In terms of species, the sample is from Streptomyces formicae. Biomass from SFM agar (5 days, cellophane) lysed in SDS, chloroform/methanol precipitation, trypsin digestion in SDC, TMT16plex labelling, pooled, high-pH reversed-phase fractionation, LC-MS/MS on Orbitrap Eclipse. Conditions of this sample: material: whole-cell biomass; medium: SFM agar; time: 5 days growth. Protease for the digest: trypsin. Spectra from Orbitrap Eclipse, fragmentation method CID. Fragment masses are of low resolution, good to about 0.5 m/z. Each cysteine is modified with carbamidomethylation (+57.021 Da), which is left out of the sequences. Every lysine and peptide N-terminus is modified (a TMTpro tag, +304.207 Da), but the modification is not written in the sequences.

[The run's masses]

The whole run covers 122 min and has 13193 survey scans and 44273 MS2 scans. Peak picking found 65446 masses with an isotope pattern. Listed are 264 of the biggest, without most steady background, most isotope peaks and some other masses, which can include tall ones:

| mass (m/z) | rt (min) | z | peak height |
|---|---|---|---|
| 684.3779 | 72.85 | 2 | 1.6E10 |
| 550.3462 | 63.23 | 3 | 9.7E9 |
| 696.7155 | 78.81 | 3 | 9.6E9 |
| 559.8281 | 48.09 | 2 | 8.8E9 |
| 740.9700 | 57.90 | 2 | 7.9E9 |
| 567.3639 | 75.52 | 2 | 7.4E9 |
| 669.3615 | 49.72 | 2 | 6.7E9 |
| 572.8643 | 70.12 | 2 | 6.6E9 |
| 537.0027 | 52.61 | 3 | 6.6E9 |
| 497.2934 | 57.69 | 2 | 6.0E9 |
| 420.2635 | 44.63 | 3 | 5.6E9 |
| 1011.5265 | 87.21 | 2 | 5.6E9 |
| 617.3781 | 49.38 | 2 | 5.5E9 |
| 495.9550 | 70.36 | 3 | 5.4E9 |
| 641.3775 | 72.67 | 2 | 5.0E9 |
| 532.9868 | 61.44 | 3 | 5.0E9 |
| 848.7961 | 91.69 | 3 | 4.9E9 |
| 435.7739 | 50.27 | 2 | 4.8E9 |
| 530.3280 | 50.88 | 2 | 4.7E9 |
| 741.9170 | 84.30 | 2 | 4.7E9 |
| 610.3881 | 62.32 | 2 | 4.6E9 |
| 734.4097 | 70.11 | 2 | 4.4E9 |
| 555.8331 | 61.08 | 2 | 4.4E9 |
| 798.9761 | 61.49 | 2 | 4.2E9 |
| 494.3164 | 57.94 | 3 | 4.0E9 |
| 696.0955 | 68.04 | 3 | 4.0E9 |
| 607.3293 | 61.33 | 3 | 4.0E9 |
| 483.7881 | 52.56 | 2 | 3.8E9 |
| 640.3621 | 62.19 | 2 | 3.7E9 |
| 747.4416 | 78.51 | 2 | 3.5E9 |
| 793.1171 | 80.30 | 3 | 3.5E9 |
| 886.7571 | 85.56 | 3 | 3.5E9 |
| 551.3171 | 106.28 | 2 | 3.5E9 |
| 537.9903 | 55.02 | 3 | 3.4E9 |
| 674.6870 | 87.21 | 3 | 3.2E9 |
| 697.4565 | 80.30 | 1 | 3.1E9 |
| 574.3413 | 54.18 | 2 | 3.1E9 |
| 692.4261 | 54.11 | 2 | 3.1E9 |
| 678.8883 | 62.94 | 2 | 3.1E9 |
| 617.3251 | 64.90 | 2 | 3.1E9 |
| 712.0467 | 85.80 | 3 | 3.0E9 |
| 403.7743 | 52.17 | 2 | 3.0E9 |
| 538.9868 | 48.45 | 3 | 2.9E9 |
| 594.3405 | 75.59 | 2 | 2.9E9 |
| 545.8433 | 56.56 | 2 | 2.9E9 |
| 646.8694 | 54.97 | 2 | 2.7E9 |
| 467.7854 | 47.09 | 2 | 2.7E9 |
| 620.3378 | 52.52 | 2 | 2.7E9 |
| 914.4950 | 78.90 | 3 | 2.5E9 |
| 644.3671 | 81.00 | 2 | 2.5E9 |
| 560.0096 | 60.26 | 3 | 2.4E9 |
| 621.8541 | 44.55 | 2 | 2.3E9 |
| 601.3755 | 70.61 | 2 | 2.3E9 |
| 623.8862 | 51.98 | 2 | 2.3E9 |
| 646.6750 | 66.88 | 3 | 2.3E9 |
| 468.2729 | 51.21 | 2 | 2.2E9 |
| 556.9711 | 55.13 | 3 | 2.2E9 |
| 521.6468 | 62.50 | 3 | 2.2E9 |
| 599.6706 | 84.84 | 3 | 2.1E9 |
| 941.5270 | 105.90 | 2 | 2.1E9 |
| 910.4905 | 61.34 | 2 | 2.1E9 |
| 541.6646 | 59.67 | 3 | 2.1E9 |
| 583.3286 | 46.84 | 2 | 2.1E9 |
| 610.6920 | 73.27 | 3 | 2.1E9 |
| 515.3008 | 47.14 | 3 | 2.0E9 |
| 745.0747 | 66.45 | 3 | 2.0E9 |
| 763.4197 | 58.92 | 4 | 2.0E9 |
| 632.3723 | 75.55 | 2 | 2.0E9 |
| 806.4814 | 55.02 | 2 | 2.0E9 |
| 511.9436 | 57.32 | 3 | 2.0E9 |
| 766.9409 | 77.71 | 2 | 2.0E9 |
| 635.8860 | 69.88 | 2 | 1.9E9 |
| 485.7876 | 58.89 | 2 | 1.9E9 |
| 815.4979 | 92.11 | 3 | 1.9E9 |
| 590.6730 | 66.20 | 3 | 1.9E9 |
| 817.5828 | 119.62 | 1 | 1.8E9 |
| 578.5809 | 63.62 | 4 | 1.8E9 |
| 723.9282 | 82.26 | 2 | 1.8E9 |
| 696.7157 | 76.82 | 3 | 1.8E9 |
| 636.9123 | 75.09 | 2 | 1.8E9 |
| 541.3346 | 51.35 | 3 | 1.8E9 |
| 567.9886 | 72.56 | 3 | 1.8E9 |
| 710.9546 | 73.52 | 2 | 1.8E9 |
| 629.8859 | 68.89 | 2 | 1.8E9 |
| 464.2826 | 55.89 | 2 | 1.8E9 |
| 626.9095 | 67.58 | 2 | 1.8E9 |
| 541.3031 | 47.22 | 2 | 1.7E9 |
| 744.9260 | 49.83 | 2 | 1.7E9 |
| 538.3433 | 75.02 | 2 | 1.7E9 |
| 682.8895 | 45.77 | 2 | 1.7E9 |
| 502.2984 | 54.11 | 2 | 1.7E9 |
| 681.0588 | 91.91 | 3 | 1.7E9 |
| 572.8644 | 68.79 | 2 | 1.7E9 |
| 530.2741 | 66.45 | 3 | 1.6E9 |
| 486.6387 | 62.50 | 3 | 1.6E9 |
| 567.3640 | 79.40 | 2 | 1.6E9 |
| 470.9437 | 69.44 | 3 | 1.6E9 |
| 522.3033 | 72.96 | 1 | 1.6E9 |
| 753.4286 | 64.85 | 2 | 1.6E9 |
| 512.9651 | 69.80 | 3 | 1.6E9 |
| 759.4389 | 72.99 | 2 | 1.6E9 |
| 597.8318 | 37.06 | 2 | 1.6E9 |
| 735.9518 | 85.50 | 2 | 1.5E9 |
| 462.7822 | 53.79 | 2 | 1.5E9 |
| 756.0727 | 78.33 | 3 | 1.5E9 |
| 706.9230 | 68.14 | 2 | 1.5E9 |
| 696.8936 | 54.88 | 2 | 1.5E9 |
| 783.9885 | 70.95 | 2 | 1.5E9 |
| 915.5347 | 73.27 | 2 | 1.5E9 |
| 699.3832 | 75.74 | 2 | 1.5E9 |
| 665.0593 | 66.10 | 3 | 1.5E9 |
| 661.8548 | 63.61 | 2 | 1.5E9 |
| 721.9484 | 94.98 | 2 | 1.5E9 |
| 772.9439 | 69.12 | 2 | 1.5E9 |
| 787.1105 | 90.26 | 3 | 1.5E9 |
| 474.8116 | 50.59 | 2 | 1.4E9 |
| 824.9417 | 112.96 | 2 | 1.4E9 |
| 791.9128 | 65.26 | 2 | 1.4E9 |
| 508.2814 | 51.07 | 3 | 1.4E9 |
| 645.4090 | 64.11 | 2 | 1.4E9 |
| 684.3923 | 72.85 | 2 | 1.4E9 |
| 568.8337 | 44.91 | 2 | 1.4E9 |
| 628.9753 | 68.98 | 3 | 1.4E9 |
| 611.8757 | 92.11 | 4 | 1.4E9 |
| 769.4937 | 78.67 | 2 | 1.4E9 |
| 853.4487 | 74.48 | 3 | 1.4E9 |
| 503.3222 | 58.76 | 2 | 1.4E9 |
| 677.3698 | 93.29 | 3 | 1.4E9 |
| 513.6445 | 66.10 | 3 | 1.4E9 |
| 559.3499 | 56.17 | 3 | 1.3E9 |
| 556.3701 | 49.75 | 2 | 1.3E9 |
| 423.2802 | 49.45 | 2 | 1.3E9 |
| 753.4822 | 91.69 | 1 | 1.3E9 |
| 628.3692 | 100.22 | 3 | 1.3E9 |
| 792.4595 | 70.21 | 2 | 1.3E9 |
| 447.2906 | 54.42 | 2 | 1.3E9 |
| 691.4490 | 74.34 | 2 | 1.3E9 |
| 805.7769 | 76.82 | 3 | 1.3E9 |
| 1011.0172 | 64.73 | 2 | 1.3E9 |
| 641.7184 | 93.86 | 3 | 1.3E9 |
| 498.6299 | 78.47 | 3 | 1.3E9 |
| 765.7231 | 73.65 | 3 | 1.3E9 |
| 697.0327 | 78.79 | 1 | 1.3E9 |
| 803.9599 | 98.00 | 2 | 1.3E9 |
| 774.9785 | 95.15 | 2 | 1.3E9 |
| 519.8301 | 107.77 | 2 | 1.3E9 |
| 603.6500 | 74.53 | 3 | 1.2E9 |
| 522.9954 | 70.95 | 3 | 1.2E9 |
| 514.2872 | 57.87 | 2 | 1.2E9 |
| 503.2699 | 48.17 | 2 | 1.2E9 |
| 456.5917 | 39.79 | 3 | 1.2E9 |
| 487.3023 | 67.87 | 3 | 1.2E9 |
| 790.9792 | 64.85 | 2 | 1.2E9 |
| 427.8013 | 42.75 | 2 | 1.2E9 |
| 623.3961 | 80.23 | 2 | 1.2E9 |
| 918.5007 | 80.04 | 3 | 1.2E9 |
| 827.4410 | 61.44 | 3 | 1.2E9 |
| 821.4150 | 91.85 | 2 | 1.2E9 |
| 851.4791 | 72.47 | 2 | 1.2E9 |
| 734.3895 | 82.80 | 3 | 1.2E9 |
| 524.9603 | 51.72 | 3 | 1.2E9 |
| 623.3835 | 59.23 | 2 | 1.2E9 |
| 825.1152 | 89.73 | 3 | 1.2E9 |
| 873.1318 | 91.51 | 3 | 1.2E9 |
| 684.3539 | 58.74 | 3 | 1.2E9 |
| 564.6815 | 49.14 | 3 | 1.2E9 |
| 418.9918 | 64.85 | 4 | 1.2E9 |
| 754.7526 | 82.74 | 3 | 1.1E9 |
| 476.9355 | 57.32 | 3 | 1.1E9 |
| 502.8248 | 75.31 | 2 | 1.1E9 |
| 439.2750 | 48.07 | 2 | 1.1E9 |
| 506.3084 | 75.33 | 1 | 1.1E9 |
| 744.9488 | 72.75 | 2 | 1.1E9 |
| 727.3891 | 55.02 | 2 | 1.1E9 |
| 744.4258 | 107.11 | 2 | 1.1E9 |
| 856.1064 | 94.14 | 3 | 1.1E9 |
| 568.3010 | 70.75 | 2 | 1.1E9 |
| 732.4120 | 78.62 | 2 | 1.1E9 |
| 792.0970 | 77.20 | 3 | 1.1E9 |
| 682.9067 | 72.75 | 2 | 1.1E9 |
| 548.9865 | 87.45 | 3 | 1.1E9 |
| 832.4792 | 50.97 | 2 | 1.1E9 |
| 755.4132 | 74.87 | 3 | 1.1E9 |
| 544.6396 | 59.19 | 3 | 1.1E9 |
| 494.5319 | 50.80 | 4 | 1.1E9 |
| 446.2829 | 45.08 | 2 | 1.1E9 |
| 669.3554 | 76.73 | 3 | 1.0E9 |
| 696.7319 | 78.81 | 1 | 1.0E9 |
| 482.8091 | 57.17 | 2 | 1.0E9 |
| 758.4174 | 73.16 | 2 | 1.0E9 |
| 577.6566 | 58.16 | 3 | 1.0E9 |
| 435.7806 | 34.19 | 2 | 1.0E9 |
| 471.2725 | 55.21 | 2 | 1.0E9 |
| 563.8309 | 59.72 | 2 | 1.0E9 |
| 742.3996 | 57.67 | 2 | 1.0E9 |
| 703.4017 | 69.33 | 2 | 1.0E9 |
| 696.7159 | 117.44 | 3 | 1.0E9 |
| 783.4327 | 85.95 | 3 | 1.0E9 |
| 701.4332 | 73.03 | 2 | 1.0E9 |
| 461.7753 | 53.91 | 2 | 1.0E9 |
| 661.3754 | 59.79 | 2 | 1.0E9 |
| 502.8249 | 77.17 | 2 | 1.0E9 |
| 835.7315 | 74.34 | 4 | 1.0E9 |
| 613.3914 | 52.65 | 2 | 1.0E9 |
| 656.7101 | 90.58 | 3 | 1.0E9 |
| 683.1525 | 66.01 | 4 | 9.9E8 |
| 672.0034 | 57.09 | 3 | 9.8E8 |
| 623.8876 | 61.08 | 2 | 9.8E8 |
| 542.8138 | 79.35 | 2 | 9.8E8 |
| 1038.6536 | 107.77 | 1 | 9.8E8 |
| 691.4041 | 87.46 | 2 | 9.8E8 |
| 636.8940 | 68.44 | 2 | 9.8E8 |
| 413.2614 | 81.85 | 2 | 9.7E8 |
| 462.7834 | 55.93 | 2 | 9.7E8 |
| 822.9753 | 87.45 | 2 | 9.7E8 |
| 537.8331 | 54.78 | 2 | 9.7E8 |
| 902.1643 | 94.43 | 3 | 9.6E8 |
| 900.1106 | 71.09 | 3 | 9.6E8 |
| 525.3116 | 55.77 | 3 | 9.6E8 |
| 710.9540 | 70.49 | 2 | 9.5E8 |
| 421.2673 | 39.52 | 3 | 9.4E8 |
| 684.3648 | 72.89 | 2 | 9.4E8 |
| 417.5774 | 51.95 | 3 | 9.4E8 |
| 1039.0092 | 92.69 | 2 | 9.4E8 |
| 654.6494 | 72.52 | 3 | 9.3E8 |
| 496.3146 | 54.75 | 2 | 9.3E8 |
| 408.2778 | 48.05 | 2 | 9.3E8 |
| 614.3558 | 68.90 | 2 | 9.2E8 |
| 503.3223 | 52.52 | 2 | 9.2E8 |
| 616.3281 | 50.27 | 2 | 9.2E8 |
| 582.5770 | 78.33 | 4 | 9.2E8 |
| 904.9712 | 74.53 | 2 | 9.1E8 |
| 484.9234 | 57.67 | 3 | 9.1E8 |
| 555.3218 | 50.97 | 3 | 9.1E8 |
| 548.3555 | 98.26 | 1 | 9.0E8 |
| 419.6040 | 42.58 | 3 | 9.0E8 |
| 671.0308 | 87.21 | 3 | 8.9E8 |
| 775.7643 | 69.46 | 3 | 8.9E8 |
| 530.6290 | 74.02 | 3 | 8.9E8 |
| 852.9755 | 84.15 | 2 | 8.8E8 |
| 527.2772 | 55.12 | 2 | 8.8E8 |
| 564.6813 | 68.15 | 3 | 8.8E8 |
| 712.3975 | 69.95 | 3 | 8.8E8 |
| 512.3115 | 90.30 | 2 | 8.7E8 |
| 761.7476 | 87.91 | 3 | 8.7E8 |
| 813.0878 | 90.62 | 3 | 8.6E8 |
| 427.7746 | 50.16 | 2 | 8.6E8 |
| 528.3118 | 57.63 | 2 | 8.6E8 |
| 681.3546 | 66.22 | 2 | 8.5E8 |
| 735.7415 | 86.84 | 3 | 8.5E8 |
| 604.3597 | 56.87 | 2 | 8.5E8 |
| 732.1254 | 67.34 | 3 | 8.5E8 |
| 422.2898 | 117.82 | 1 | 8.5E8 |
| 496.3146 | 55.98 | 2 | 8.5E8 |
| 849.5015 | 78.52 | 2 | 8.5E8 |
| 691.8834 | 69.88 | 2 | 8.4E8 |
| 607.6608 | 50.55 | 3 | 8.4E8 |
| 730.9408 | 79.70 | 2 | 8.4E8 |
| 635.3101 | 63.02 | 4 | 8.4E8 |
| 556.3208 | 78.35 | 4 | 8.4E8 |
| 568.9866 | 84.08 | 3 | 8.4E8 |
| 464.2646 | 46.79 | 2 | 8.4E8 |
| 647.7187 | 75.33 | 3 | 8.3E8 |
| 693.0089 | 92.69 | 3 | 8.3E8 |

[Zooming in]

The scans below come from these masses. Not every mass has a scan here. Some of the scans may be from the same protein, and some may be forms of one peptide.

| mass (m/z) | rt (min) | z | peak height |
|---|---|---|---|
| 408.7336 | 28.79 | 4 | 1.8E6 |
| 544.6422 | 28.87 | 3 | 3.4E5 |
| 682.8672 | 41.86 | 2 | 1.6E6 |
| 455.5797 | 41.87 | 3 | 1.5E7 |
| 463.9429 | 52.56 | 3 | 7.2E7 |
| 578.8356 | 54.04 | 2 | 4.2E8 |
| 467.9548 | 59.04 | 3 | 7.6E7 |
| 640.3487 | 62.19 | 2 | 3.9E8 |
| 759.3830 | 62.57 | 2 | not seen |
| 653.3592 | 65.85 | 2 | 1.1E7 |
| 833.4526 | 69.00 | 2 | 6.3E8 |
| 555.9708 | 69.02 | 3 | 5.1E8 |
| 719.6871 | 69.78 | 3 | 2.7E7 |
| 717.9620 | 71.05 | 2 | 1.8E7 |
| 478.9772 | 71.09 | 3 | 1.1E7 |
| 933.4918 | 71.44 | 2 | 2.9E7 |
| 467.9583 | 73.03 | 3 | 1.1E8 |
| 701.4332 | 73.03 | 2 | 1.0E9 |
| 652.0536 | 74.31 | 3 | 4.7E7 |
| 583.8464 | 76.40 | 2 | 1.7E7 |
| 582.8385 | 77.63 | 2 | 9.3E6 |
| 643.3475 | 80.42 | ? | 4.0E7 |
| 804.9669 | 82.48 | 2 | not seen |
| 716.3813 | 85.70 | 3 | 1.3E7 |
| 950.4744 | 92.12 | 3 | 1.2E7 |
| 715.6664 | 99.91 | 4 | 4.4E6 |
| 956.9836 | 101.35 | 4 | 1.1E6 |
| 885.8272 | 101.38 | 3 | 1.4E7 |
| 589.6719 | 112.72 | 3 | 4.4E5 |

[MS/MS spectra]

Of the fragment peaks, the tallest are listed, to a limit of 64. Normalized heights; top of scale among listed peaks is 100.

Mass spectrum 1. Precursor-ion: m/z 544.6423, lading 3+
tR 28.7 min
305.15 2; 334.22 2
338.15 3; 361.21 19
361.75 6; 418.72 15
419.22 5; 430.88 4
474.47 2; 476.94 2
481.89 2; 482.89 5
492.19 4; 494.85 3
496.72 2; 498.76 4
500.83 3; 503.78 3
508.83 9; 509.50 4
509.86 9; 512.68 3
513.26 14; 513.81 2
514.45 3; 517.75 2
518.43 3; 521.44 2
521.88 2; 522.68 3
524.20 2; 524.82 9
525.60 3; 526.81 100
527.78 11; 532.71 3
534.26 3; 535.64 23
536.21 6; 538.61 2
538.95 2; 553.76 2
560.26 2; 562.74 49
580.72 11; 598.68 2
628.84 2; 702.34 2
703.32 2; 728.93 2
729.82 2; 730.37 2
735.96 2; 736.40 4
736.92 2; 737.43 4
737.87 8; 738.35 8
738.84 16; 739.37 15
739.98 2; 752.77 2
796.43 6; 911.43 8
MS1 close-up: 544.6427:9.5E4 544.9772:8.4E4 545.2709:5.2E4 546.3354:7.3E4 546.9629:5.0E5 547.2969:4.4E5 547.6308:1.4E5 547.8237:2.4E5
Peptide candidates:
* AHPADDGGKR [90%]
Peak identities:
- y4^2, 361.21
- y5^2, 418.72
- b2 or b8^2, 513.26
- y9^2, 628.84
- b5, 796.43
- b6, 911.43

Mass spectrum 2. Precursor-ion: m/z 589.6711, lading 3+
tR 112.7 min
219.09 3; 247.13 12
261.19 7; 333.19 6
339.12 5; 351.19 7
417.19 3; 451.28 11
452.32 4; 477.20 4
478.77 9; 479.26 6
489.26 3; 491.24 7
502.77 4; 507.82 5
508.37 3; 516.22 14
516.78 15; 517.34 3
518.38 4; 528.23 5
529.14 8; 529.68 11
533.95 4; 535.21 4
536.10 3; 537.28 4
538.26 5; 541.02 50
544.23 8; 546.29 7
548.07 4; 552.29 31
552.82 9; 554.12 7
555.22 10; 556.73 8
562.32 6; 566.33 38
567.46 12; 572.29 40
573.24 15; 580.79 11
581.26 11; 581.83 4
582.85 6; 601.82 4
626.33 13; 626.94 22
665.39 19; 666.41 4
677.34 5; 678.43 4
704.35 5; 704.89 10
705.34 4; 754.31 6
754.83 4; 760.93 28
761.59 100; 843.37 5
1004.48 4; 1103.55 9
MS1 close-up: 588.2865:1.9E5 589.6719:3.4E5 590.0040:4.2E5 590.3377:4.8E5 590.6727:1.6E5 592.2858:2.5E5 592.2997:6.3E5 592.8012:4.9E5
Peptide candidates: no confident match

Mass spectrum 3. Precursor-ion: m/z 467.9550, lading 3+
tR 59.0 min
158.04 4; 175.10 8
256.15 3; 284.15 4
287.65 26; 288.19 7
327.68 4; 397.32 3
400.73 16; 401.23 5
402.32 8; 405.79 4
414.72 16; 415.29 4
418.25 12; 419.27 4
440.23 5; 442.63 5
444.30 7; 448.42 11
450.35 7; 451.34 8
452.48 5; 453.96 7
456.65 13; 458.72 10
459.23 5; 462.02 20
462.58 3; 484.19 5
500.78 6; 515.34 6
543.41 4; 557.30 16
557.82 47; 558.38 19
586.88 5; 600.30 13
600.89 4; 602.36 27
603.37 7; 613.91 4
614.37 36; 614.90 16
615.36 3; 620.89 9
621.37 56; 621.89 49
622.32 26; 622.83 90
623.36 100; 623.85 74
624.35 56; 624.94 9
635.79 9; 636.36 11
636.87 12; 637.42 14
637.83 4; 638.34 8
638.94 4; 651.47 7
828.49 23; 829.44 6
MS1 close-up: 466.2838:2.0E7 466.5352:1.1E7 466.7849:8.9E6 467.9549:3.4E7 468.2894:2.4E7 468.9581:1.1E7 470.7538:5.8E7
Peptide candidates:
* LRPESINLR [99%]
Peak identities:
- y1, 175.10
- b2^2, 287.65
- y2, 288.19
- b4^2, 400.73
- y3, 402.32
- y7^2, 414.72
- b1, 418.25
- b1 M+1, 419.27
- b5^2, 444.30
- parent-H2O^3, 462.02
- b6^2, 500.78
- y4, 515.34
- b2-NH3, 557.30
- b7^2, 557.82
- y5, 602.36
- y5 M+1, 603.37
- b8^2, 614.37
- y7, 828.49
- y7 M+1, 829.44

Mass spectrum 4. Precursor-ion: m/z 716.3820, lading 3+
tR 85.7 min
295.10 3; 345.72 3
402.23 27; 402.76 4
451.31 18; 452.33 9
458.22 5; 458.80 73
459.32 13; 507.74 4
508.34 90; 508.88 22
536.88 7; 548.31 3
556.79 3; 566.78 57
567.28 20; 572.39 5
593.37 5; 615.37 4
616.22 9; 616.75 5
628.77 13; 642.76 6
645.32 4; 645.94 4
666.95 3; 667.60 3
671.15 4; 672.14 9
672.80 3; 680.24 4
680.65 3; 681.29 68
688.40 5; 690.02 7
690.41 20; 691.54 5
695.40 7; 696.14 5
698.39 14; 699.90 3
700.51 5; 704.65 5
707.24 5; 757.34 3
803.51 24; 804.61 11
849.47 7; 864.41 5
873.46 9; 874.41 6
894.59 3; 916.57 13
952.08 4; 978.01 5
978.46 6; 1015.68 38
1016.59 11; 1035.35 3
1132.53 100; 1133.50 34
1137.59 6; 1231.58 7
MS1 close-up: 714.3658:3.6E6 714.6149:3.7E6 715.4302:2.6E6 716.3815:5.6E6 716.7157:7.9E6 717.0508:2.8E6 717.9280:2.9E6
Peptide candidates:
* TGVAGLLVPGEEEETWR [90%]
Peak identities:
- b6^2, 402.23
- b7^2, 458.80
- b8^2, 508.34
- y9^2, 566.78
- b4-H2O, 615.37
- y10^2, 616.22
- y11^2, 672.80
- b5, 690.41
- b5 M+1, 691.54
- b6, 803.51
- b6 M+1, 804.61
- y6, 849.47
- b7, 916.57
- b16-H2O^2, 978.01
- y7, 978.46
- b8, 1015.68
- b8 M+1, 1016.59
- y9, 1132.53
- y9 M+1, 1133.50
- y10, 1231.58

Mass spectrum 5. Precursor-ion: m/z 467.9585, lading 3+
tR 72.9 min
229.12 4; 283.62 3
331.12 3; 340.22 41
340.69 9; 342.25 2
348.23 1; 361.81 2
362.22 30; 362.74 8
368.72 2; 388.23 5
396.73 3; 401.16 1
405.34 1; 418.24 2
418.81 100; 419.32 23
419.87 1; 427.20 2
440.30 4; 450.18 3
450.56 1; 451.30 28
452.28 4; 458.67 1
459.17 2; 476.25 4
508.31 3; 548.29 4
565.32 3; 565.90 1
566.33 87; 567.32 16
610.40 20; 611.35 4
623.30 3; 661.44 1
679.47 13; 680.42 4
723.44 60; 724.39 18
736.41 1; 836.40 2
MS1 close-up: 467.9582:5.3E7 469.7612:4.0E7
Peptide candidates:
* GTFIIDK [99%]
Peak identities:
- y3^2, 340.22
- b1 or b4^2, 362.22
- y4^2, 396.73
- b5^2, 418.81
- y1, 451.30
- y1 M+1, 452.28
- b6^2, 476.25
- y2-H2O, 548.29
- y2, 566.33
- y2 M+1, 567.32
- b3, 610.40
- b3 M+1, 611.35
- y3, 679.47
- y3 M+1, 680.42
- b4, 723.44
- b4 M+1, 724.39

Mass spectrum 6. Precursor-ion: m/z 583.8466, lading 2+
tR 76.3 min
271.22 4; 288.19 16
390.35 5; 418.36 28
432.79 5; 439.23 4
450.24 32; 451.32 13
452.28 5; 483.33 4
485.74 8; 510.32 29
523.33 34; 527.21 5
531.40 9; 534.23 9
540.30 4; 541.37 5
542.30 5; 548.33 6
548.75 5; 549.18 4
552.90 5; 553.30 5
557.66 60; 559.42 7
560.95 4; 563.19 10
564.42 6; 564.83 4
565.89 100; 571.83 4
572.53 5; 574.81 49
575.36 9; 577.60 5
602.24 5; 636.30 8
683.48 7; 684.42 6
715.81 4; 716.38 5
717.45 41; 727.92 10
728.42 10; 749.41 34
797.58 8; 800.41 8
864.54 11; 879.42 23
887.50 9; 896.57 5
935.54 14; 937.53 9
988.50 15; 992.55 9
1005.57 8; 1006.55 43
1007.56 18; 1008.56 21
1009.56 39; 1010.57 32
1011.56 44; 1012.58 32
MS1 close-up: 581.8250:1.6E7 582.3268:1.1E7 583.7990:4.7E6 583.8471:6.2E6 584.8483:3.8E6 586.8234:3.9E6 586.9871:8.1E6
Peptide candidates:
* ILGEFAGR [99%]
Peak identities:
- a1, 390.35
- b1, 418.36
- y4, 450.24
- y4 M+1, 451.32
- b2, 531.40
- parent-H2O^2, 574.81
- y6, 636.30
- b4, 717.45
- y7, 749.41
- b5, 864.54
- b6, 935.54
- b7, 992.55

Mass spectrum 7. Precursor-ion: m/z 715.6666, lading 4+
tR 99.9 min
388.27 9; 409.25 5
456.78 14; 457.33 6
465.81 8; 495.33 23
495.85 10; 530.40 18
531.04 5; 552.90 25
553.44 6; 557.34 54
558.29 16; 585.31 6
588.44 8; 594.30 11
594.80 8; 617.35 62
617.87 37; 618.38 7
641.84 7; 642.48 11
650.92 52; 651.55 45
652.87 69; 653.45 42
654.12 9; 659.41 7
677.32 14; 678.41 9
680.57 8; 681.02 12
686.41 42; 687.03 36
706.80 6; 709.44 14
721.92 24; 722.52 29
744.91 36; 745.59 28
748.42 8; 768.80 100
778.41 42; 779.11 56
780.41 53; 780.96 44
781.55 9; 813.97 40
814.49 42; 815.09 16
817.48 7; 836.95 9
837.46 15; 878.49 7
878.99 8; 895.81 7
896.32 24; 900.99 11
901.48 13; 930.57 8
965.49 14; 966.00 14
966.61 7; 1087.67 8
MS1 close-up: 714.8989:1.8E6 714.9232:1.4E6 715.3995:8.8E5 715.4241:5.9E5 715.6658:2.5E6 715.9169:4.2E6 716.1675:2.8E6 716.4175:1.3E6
Peptide candidates:
* IVAAGTLEQLAALAEDKPEGVR [99%]
Peak identities:
- y6^2, 495.33
- y5, 557.34
- y5 M+1, 558.29
- b3, 588.44
- y8^2, 617.35
- y9^2, 652.87
- b4, 659.41
- b11^2, 686.41
- y10^2 or y17-H2O^3, 709.44
- b12^2, 721.92
- y11^2, 744.91
- b13^2, 778.41
- y12^2, 780.41
- b14^2, 814.49
- b6, 817.48
- y13^2, 837.46
- b15^2, 878.49
- y14^2, 901.48
- b7, 930.57
- y15^2, 966.00
- y7-NH3, 1087.67

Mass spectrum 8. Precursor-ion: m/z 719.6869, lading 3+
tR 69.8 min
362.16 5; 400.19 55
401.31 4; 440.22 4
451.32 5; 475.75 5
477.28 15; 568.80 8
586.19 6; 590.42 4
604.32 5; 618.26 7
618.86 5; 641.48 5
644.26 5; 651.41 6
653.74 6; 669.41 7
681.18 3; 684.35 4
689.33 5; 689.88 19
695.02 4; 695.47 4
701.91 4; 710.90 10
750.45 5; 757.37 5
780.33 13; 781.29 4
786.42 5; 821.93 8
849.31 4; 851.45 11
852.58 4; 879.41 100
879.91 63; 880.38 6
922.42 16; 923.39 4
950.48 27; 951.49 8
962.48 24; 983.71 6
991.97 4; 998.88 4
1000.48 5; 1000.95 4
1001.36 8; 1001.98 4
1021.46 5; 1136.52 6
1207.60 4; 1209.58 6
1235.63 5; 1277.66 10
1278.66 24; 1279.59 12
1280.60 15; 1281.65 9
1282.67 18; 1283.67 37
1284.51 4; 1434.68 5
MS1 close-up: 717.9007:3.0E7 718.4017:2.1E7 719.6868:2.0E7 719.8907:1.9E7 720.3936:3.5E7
Peptide candidates:
* DCALDAWVAAGHADPQR [99%]
Peak identities:
- y6^2, 362.16
- y3, 400.19
- y3 M+1, 401.31
- y11^2, 604.32
- b3, 651.41
- y7, 780.33
- y7 M+1, 781.29
- b12^2, 786.42
- b13^2, 821.93
- y8, 851.45
- y8 M+1, 852.58
- b14^2, 879.91
- y9, 922.42
- y9 M+1, 923.39
- b6, 950.48
- b6 M+1, 951.49
- b16^2, 991.97
- y10, 1021.46
- b7, 1136.52
- y11, 1207.60
- b8, 1235.63
- y12, 1278.66
- y12 M+1, 1279.59
- b11, 1434.68

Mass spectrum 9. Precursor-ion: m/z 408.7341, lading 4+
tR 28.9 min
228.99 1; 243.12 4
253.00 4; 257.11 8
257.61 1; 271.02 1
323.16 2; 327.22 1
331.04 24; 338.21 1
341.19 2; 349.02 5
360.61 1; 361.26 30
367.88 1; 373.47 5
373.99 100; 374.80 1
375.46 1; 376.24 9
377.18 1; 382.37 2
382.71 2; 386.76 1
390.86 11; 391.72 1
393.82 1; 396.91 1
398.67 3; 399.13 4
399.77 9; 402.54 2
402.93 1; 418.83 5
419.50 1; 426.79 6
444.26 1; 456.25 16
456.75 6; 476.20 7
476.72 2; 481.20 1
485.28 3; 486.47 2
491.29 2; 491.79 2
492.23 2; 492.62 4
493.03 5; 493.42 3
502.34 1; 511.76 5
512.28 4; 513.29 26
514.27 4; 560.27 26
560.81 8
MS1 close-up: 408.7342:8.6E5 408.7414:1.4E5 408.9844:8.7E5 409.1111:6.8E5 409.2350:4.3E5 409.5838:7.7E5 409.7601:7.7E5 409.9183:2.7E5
Peptide candidates:
* AHPADDGGKR [99%]
Peak identities:
- y4^2, 361.26
- y8^3, 373.99
- b1, 376.24
- b1 M+1, 377.18
- y5^2, 418.83
- b6^2, 456.25
- y7^2, 511.76
- b2 or b8^2, 513.29
- y8^2, 560.27

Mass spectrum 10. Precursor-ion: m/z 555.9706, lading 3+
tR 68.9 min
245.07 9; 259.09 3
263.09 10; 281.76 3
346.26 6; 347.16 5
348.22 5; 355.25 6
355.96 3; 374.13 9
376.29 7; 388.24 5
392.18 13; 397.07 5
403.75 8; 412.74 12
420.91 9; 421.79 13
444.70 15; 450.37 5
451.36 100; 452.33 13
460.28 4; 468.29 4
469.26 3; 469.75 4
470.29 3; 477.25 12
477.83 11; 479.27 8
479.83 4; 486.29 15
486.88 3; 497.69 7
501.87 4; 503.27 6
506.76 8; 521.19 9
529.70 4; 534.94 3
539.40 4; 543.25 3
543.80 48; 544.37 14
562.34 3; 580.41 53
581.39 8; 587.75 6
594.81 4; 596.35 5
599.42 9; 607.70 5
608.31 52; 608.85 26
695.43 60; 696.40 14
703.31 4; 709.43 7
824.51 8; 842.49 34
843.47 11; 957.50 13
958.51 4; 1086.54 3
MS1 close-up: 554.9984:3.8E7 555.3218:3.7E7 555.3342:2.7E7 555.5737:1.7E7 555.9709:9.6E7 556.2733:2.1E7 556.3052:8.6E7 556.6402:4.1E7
Peptide candidates:
* AYGVFDEEK [99%]
Peak identities:
- y3^2, 355.25
- b1, 376.29
- y4-H2O^2, 403.75
- y4^2 or b5-H2O^2, 412.74
- b5^2, 421.79
- y1, 451.36
- y1 M+1, 452.33
- b6-H2O^2, 470.29
- y5-H2O^2, 477.25
- b6^2, 479.27
- y5^2, 486.29
- b2, 539.40
- b7^2, 543.80
- y2-H2O, 562.34
- y2, 580.41
- y2 M+1, 581.39
- b3, 596.35
- b8-H2O^2, 599.42
- b8^2, 608.31
- b4, 695.43
- b4 M+1, 696.40
- y3, 709.43
- y4 or b5-H2O, 824.51
- b5, 842.49
- b5 M+1, 843.47
- b6, 957.50
- b6 M+1, 958.51
- b7, 1086.54

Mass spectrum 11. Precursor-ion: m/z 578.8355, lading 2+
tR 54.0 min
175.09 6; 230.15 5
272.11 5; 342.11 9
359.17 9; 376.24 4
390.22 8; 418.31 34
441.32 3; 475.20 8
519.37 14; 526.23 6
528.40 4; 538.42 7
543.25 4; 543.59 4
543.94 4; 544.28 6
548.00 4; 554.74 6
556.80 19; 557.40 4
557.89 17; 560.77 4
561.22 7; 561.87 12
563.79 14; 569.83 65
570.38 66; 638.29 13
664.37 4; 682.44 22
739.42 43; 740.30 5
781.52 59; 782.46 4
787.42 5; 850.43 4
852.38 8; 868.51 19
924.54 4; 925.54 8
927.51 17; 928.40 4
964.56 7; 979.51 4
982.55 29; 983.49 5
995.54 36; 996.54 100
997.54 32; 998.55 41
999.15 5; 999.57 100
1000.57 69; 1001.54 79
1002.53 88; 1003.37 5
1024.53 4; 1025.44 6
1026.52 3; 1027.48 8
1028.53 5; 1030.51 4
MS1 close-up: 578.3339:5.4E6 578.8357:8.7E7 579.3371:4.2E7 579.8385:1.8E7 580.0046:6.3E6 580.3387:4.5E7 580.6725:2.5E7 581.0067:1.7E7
Peptide candidates:
* LTYVSNR [99%]
Peak identities:
- y1, 175.09
- y2-NH3, 272.11
- y3-NH3, 359.17
- y3, 376.24
- a1, 390.22
- b1, 418.31
- y4, 475.20
- b2, 519.37
- parent-H2O^2, 569.83
- y5, 638.29
- b3-H2O, 664.37
- b3, 682.44
- y6, 739.42
- y6 M+1, 740.30
- b4, 781.52
- b4 M+1, 782.46
- b5-H2O, 850.43
- b5, 868.51
- b6-H2O, 964.56
- b6, 982.55
- b6 M+1, 983.49

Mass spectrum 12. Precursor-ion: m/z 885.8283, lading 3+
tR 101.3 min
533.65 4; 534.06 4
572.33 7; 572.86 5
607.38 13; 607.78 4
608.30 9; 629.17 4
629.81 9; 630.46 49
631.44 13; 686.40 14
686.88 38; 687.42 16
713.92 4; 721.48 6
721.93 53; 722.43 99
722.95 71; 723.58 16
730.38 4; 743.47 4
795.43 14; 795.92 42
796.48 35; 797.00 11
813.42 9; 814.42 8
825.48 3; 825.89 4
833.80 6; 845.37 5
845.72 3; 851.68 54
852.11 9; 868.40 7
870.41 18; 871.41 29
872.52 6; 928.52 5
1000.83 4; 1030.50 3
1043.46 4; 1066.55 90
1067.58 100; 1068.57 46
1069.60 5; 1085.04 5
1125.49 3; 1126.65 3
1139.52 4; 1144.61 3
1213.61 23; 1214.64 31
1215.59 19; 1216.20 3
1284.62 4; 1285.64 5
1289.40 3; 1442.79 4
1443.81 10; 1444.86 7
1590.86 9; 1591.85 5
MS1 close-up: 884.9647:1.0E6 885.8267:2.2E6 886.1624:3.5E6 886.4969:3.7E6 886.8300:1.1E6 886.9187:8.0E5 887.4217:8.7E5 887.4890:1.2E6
Peptide candidates:
* VLLPSSEIDLAFPVPVNADAAGR [90%]
Peak identities:
- y11^2, 534.06
- y12^2, 607.38
- b9^2, 629.81
- b3, 630.46
- b3 M+1, 631.44
- b10^2, 686.40
- b11^2, 721.93
- b12^2, 795.92
- b5-H2O, 796.48
- y16^2, 813.42
- y9, 870.41
- b7, 1030.50
- y11, 1066.55
- y12, 1213.61
- y13, 1284.62
- b11, 1442.79

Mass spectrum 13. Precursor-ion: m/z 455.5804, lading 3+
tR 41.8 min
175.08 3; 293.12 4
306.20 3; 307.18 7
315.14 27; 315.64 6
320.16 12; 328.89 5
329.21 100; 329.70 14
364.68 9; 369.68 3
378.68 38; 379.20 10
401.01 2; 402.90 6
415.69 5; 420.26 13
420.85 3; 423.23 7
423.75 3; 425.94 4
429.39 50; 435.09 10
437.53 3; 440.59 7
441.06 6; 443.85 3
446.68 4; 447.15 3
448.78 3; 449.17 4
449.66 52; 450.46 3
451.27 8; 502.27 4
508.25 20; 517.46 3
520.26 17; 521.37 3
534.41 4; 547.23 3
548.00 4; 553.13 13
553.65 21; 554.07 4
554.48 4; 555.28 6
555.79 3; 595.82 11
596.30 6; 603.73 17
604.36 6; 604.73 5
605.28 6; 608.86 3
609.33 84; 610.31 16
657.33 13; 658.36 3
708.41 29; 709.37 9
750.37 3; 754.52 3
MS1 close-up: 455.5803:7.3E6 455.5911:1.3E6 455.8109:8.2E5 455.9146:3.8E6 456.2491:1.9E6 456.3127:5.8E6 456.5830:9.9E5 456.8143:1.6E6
Peptide candidates:
* GGTHVTGFER [99%]
Peak identities:
- y1, 175.08
- b4^2, 329.21
- b5^2, 378.68
- b6-H2O^2, 420.26
- y7^2, 423.23
- b6^2, 429.39
- parent-H2O^3, 449.66
- y3, 451.27
- y4, 508.25
- b3, 520.26
- b3 M+1, 521.37
- b9^2, 595.82
- y5, 609.33
- y5 M+1, 610.31
- b4, 657.33
- b4 M+1, 658.36
- y6, 708.41
- y6 M+1, 709.37

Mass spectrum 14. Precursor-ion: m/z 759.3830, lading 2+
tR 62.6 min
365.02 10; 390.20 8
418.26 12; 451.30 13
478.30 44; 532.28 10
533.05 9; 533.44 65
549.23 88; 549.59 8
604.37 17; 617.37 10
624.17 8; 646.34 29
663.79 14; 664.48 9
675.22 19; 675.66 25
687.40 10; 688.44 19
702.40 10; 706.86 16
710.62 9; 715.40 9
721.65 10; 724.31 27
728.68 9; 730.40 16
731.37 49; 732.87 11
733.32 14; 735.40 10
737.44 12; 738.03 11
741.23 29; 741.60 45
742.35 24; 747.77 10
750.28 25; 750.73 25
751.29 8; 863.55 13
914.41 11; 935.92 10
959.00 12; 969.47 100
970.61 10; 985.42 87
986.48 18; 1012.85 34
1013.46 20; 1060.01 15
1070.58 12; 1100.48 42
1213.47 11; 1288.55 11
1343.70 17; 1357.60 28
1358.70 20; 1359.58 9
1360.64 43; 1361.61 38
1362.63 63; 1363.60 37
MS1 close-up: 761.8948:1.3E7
Peptide candidates:
* LDAYSDTCLR [99%]
Peak identities:
- a1, 390.20
- b1, 418.26
- y4-NH3, 532.28
- b2, 533.44
- y4, 549.23
- b3, 604.37
- y6-H2O, 733.32
- parent-H2O^2, 750.28
- y6, 751.29
- y7, 914.41
- b6, 969.47
- b6 M+1, 970.61
- y8, 985.42
- y8 M+1, 986.48
- b7, 1070.58
- y9, 1100.48
- b9, 1343.70

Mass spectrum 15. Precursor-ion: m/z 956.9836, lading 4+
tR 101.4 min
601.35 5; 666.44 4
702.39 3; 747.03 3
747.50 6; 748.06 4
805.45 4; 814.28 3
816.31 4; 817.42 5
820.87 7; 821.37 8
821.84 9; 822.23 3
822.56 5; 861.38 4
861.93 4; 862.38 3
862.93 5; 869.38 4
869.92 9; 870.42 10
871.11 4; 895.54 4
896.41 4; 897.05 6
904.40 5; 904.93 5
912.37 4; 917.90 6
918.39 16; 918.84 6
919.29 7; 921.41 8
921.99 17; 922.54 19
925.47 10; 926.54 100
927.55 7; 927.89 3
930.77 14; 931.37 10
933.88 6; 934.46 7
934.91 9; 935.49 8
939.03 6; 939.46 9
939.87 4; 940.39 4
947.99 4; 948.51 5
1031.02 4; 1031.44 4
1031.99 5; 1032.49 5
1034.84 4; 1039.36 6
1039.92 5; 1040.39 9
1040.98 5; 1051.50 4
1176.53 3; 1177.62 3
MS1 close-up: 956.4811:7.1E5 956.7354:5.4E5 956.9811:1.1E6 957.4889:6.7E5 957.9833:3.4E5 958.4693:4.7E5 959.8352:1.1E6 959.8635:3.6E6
Peptide candidates: no reliable match

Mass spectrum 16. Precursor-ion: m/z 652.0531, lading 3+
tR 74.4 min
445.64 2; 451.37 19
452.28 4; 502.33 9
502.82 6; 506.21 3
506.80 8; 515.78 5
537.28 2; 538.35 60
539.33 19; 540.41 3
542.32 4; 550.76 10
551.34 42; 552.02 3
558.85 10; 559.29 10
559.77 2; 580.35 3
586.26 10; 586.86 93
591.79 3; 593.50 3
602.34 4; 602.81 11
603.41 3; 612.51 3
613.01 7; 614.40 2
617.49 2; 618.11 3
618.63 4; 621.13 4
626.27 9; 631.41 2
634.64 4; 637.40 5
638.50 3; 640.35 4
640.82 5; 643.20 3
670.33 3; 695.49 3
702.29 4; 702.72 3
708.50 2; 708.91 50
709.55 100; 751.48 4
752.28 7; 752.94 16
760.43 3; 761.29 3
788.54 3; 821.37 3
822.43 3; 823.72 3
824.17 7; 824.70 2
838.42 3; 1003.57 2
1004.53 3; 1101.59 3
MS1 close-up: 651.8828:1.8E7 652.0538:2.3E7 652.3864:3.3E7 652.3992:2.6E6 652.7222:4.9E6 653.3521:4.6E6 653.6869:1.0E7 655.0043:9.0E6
Peptide candidates:
* ALQSEGLLSNVSK [90%]
Peak identities:
- y1, 451.37
- y1 M+1, 452.28
- b7^2, 502.33
- y2, 538.35
- y2 M+1, 539.33
- b8^2, 559.29
- b9^2, 602.81
- y9^2, 626.27
- y3, 637.40
- b11^2, 708.91
- y4, 751.48
- y5, 838.42
- b7, 1003.57

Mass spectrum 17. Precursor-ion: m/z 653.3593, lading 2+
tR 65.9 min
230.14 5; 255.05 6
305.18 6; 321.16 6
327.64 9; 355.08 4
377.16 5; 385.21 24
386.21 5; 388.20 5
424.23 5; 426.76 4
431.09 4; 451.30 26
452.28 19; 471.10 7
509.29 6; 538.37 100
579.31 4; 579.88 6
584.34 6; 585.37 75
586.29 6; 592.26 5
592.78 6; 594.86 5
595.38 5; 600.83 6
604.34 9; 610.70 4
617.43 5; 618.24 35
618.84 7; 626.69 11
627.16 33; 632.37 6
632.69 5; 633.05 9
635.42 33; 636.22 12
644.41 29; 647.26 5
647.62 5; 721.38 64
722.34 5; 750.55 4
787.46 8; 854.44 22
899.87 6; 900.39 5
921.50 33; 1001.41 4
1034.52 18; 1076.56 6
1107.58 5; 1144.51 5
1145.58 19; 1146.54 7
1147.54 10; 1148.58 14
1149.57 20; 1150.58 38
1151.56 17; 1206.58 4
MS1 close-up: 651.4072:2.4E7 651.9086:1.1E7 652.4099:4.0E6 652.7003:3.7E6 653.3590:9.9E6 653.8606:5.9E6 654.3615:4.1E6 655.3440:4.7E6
Peptide candidates:
* FGPDAELPR [95%]
Peak identities:
- y2-NH3, 255.05
- y3, 385.21
- y3 M+1, 386.21
- a1, 424.23
- b1, 452.28
- b2, 509.29
- y5, 585.37
- y5 M+1, 586.29
- parent-H2O^2, 644.41
- b4, 721.38
- b4 M+1, 722.34
- y8, 854.44
- b6, 921.50
- b7, 1034.52

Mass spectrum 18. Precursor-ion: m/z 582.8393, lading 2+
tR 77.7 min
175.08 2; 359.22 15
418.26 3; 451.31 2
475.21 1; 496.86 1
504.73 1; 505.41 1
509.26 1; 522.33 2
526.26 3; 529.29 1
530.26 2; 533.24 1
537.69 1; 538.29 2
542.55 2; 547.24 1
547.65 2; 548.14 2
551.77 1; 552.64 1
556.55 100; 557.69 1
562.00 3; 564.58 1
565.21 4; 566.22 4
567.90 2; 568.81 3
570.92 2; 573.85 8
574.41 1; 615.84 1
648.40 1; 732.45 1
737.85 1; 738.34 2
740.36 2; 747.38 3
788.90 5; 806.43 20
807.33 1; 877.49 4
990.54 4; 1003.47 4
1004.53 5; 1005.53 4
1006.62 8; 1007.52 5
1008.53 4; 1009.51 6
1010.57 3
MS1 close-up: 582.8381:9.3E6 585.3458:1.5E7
Peptide candidates:
* LSWDALR [90%]
Peak identities:
- y3, 359.22
- b1, 418.26
- parent-H2O^2, 573.85
- y6, 747.38
- b4, 806.43
- b4 M+1, 807.33
- b5, 877.49
- b6, 990.54

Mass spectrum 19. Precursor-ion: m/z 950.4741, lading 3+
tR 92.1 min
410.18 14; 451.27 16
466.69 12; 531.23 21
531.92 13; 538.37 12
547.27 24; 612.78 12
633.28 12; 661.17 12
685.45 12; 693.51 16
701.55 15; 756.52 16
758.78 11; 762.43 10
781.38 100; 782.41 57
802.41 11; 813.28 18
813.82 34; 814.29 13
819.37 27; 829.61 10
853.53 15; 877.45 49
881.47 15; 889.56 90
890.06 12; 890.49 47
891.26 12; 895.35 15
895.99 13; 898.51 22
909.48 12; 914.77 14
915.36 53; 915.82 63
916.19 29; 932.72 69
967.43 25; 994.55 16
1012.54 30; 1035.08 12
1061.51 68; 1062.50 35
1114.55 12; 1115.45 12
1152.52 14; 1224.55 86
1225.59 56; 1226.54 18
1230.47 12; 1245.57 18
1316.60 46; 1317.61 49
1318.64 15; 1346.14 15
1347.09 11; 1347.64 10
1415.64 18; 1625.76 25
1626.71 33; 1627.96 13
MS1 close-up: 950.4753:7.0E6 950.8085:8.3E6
Peptide candidates:
* AEQEGLEYPLVSDFWPHGEVSR [99%]
Peak identities:
- y5, 547.27
- b3, 633.28
- b4, 762.43
- y7, 781.38
- y7 M+1, 782.41
- y14^2, 813.82
- b5, 819.37
- y15^2, 895.35
- y8, 967.43
- b15^2, 1035.08
- b7, 1061.51
- b7 M+1, 1062.50
- y9, 1114.55
- b17^2, 1152.52
- b8, 1224.55
- b8 M+1, 1225.59
- b19^2, 1245.57
- y11, 1316.60
- y12, 1415.64
- y14, 1625.76

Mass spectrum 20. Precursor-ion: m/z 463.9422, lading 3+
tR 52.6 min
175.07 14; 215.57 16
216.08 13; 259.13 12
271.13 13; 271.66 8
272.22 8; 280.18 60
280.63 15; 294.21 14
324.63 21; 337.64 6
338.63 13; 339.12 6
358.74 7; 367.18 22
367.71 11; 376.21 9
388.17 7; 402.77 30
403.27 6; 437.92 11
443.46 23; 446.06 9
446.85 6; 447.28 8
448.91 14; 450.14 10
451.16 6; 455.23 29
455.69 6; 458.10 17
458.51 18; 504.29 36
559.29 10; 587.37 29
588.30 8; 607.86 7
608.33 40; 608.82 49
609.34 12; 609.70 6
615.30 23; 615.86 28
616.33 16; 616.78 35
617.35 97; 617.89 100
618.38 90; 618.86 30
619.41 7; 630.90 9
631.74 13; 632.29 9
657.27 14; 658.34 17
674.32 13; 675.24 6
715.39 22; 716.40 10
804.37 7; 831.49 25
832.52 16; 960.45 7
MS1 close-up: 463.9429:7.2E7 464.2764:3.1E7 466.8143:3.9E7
Peptide candidates:
* AQLVDEVRR [99%]
Peak identities:
- y1, 175.07
- y4^2, 280.18
- y5^2, 337.64
- y8^3, 339.12
- b4^2, 358.74
- b1, 376.21
- parent-H2O^3, 458.10
- b2, 504.29
- y4, 559.29
- b8^2, 608.82
- b3, 617.35
- y5, 674.32
- y5 M+1, 675.24
- b5, 831.49
- b5 M+1, 832.52
- b6, 960.45

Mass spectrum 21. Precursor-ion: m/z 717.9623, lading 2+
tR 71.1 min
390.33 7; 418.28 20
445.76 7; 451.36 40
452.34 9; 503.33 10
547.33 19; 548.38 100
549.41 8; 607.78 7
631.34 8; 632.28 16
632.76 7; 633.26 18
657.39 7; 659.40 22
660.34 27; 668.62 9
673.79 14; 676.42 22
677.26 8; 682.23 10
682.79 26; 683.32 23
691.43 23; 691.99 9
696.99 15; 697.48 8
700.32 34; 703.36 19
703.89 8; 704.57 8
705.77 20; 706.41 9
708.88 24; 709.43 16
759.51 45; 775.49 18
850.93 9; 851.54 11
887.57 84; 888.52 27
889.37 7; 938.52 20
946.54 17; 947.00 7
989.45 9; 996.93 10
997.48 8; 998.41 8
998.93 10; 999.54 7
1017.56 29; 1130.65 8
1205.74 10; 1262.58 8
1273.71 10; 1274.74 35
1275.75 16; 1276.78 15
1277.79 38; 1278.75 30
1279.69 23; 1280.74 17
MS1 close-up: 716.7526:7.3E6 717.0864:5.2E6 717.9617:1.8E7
Peptide candidates:
* IELVQPK [99%]
Peak identities:
- a1, 390.33
- b1, 418.28
- y1, 451.36
- y1 M+1, 452.34
- b2, 547.33
- y2, 548.38
- y2 M+1, 549.41
- y3-NH3, 659.40
- b3, 660.34
- y3, 676.42
- y3 M+1, 677.26
- parent-H2O^2, 708.88
- b4, 759.51
- y4, 775.49
- b5, 887.57
- y6, 1017.56

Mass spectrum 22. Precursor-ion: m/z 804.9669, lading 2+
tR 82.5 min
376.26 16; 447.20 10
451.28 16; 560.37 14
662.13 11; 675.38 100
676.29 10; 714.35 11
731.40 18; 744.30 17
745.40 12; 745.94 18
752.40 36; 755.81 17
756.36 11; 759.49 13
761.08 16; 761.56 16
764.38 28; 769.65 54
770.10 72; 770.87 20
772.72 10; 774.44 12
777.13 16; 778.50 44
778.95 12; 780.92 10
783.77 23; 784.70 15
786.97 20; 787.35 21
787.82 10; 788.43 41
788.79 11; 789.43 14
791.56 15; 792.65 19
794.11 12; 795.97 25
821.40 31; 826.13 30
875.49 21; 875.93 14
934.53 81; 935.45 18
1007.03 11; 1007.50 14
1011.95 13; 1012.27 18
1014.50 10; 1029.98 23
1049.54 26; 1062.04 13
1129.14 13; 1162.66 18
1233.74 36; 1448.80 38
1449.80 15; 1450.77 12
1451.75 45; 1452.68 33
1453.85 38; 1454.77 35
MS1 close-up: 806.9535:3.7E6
Peptide candidates:
* AALDIPYVVTSR [65%]
Peak identities:
- b1, 376.26
- b2, 447.20
- b3, 560.37
- b4, 675.38
- b4 M+1, 676.29
- b5, 788.43
- parent-H2O^2, 795.97
- y7, 821.40
- y8, 934.53
- y8 M+1, 935.45
- y9, 1049.54
- y10, 1162.66
- y11, 1233.74

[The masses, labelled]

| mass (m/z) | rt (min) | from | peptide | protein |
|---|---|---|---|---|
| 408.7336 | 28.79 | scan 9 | AHPADDGGKR | glycogen phosphorylase (A0A291QG66) |
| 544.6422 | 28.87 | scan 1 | AHPADDGGKR | glycogen phosphorylase (A0A291QG66) |
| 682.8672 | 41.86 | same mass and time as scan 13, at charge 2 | GGTHVTGFER | DNA topoisomerase (ATP-hydrolyzing) (A0A291QHL7) |
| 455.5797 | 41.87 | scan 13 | GGTHVTGFER | DNA topoisomerase (ATP-hydrolyzing) (A0A291QHL7) |
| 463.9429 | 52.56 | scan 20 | AQLVDEVRR | glycogen phosphorylase (A0A291QG66) |
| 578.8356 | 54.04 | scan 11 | LTYVSNR | Malonyl CoA-acyl carrier protein transacylase (A0A291Q7L2) |
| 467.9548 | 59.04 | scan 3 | LRPESINLR | GntR-family transcriptional regulator DevA, required for proper development (A0A291QBE5) |
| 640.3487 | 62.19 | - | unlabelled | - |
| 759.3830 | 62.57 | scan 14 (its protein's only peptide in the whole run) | LDAYSDTCLR | p-hydroxybenzoate hydroxylase (A0A291Q9B5) (rests on one peptide) |
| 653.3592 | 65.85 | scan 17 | FGPDAELPR | glycogen phosphorylase (A0A291QG66) |
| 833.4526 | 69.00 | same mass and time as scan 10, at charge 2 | AYGVFDEEK | Alkyl hydroperoxide reductase E (A0A291Q7J0) |
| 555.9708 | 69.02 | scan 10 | AYGVFDEEK | Alkyl hydroperoxide reductase E (A0A291Q7J0) |
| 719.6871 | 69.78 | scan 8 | DCALDAWVAAGHADPQR | rsgA |
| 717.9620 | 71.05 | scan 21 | IELVQPK | DNA topoisomerase (ATP-hydrolyzing) (A0A291QHL7) |
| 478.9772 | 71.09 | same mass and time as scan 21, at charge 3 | IELVQPK | DNA topoisomerase (ATP-hydrolyzing) (A0A291QHL7) |
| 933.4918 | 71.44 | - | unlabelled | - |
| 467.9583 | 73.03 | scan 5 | GTFIIDK | Alkyl hydroperoxide reductase E (A0A291Q7J0) |
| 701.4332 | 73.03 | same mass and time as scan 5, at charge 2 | GTFIIDK | Alkyl hydroperoxide reductase E (A0A291Q7J0) |
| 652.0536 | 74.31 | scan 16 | ALQSEGLLSNVSK | GntR-family transcriptional regulator DevA, required for proper development (A0A291QBE5) |
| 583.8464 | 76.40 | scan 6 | ILGEFAGR | Uncharacterized protein (A0A291QA13) |
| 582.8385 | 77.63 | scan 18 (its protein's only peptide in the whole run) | LSWDALR | Carbamoyltransferase (A0A291QLA0) (rests on one peptide) |
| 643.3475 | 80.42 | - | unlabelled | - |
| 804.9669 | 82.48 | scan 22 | AALDIPYVVTSR (uncertain) | rsgA, if the peptide is right |
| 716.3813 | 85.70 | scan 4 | TGVAGLLVPGEEEETWR | Uncharacterized protein (A0A291QA13) |
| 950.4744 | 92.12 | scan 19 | AEQEGLEYPLVSDFWPHGEVSR | Alkyl hydroperoxide reductase E (A0A291Q7J0) |
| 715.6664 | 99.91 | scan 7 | IVAAGTLEQLAALAEDKPEGVR | Malonyl CoA-acyl carrier protein transacylase (A0A291Q7L2) |
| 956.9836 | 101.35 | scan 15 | unlabelled | - |
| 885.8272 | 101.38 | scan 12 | VLLPSSEIDLAFPVPVNADAAGR | GntR-family transcriptional regulator DevA, required for proper development (A0A291QBE5) |
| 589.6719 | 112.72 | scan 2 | unlabelled | - |

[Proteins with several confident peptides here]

- Scans 1, 9, 17 and 20: 3 peptides of glycogen phosphorylase (KY5_5584, A0A291QG66). These scans cover residues 347-355, 485-493 and 564-573 of its 886 residues.
- Scans 3, 12 and 16: 3 peptides of GntR-family transcriptional regulator DevA, required for proper development (KY5_3776c, A0A291QBE5). These scans cover residues 54-66 and 133-164 of its 292 residues.
- Scans 4 and 6: 2 peptides of Uncharacterized protein (KY5_3297c, A0A291QA13). These scans cover residues 421-437 and 500-507 of its 607 residues.
- Scans 5, 10 and 19: 3 peptides of Alkyl hydroperoxide reductase E (KY5_2445c, A0A291Q7J0). These scans cover residues 85-115 and 121-127 of its 155 residues.
- Scans 7 and 11: 2 peptides of Malonyl CoA-acyl carrier protein transacylase (KY5_2465, A0A291Q7L2). These scans cover residues 157-178 and 215-221 of its 303 residues.
- Scans 13 and 21: 2 peptides of DNA topoisomerase (ATP-hydrolyzing) (KY5_5956, A0A291QHL7). These scans cover residues 336-345 and 598-604 of its 707 residues.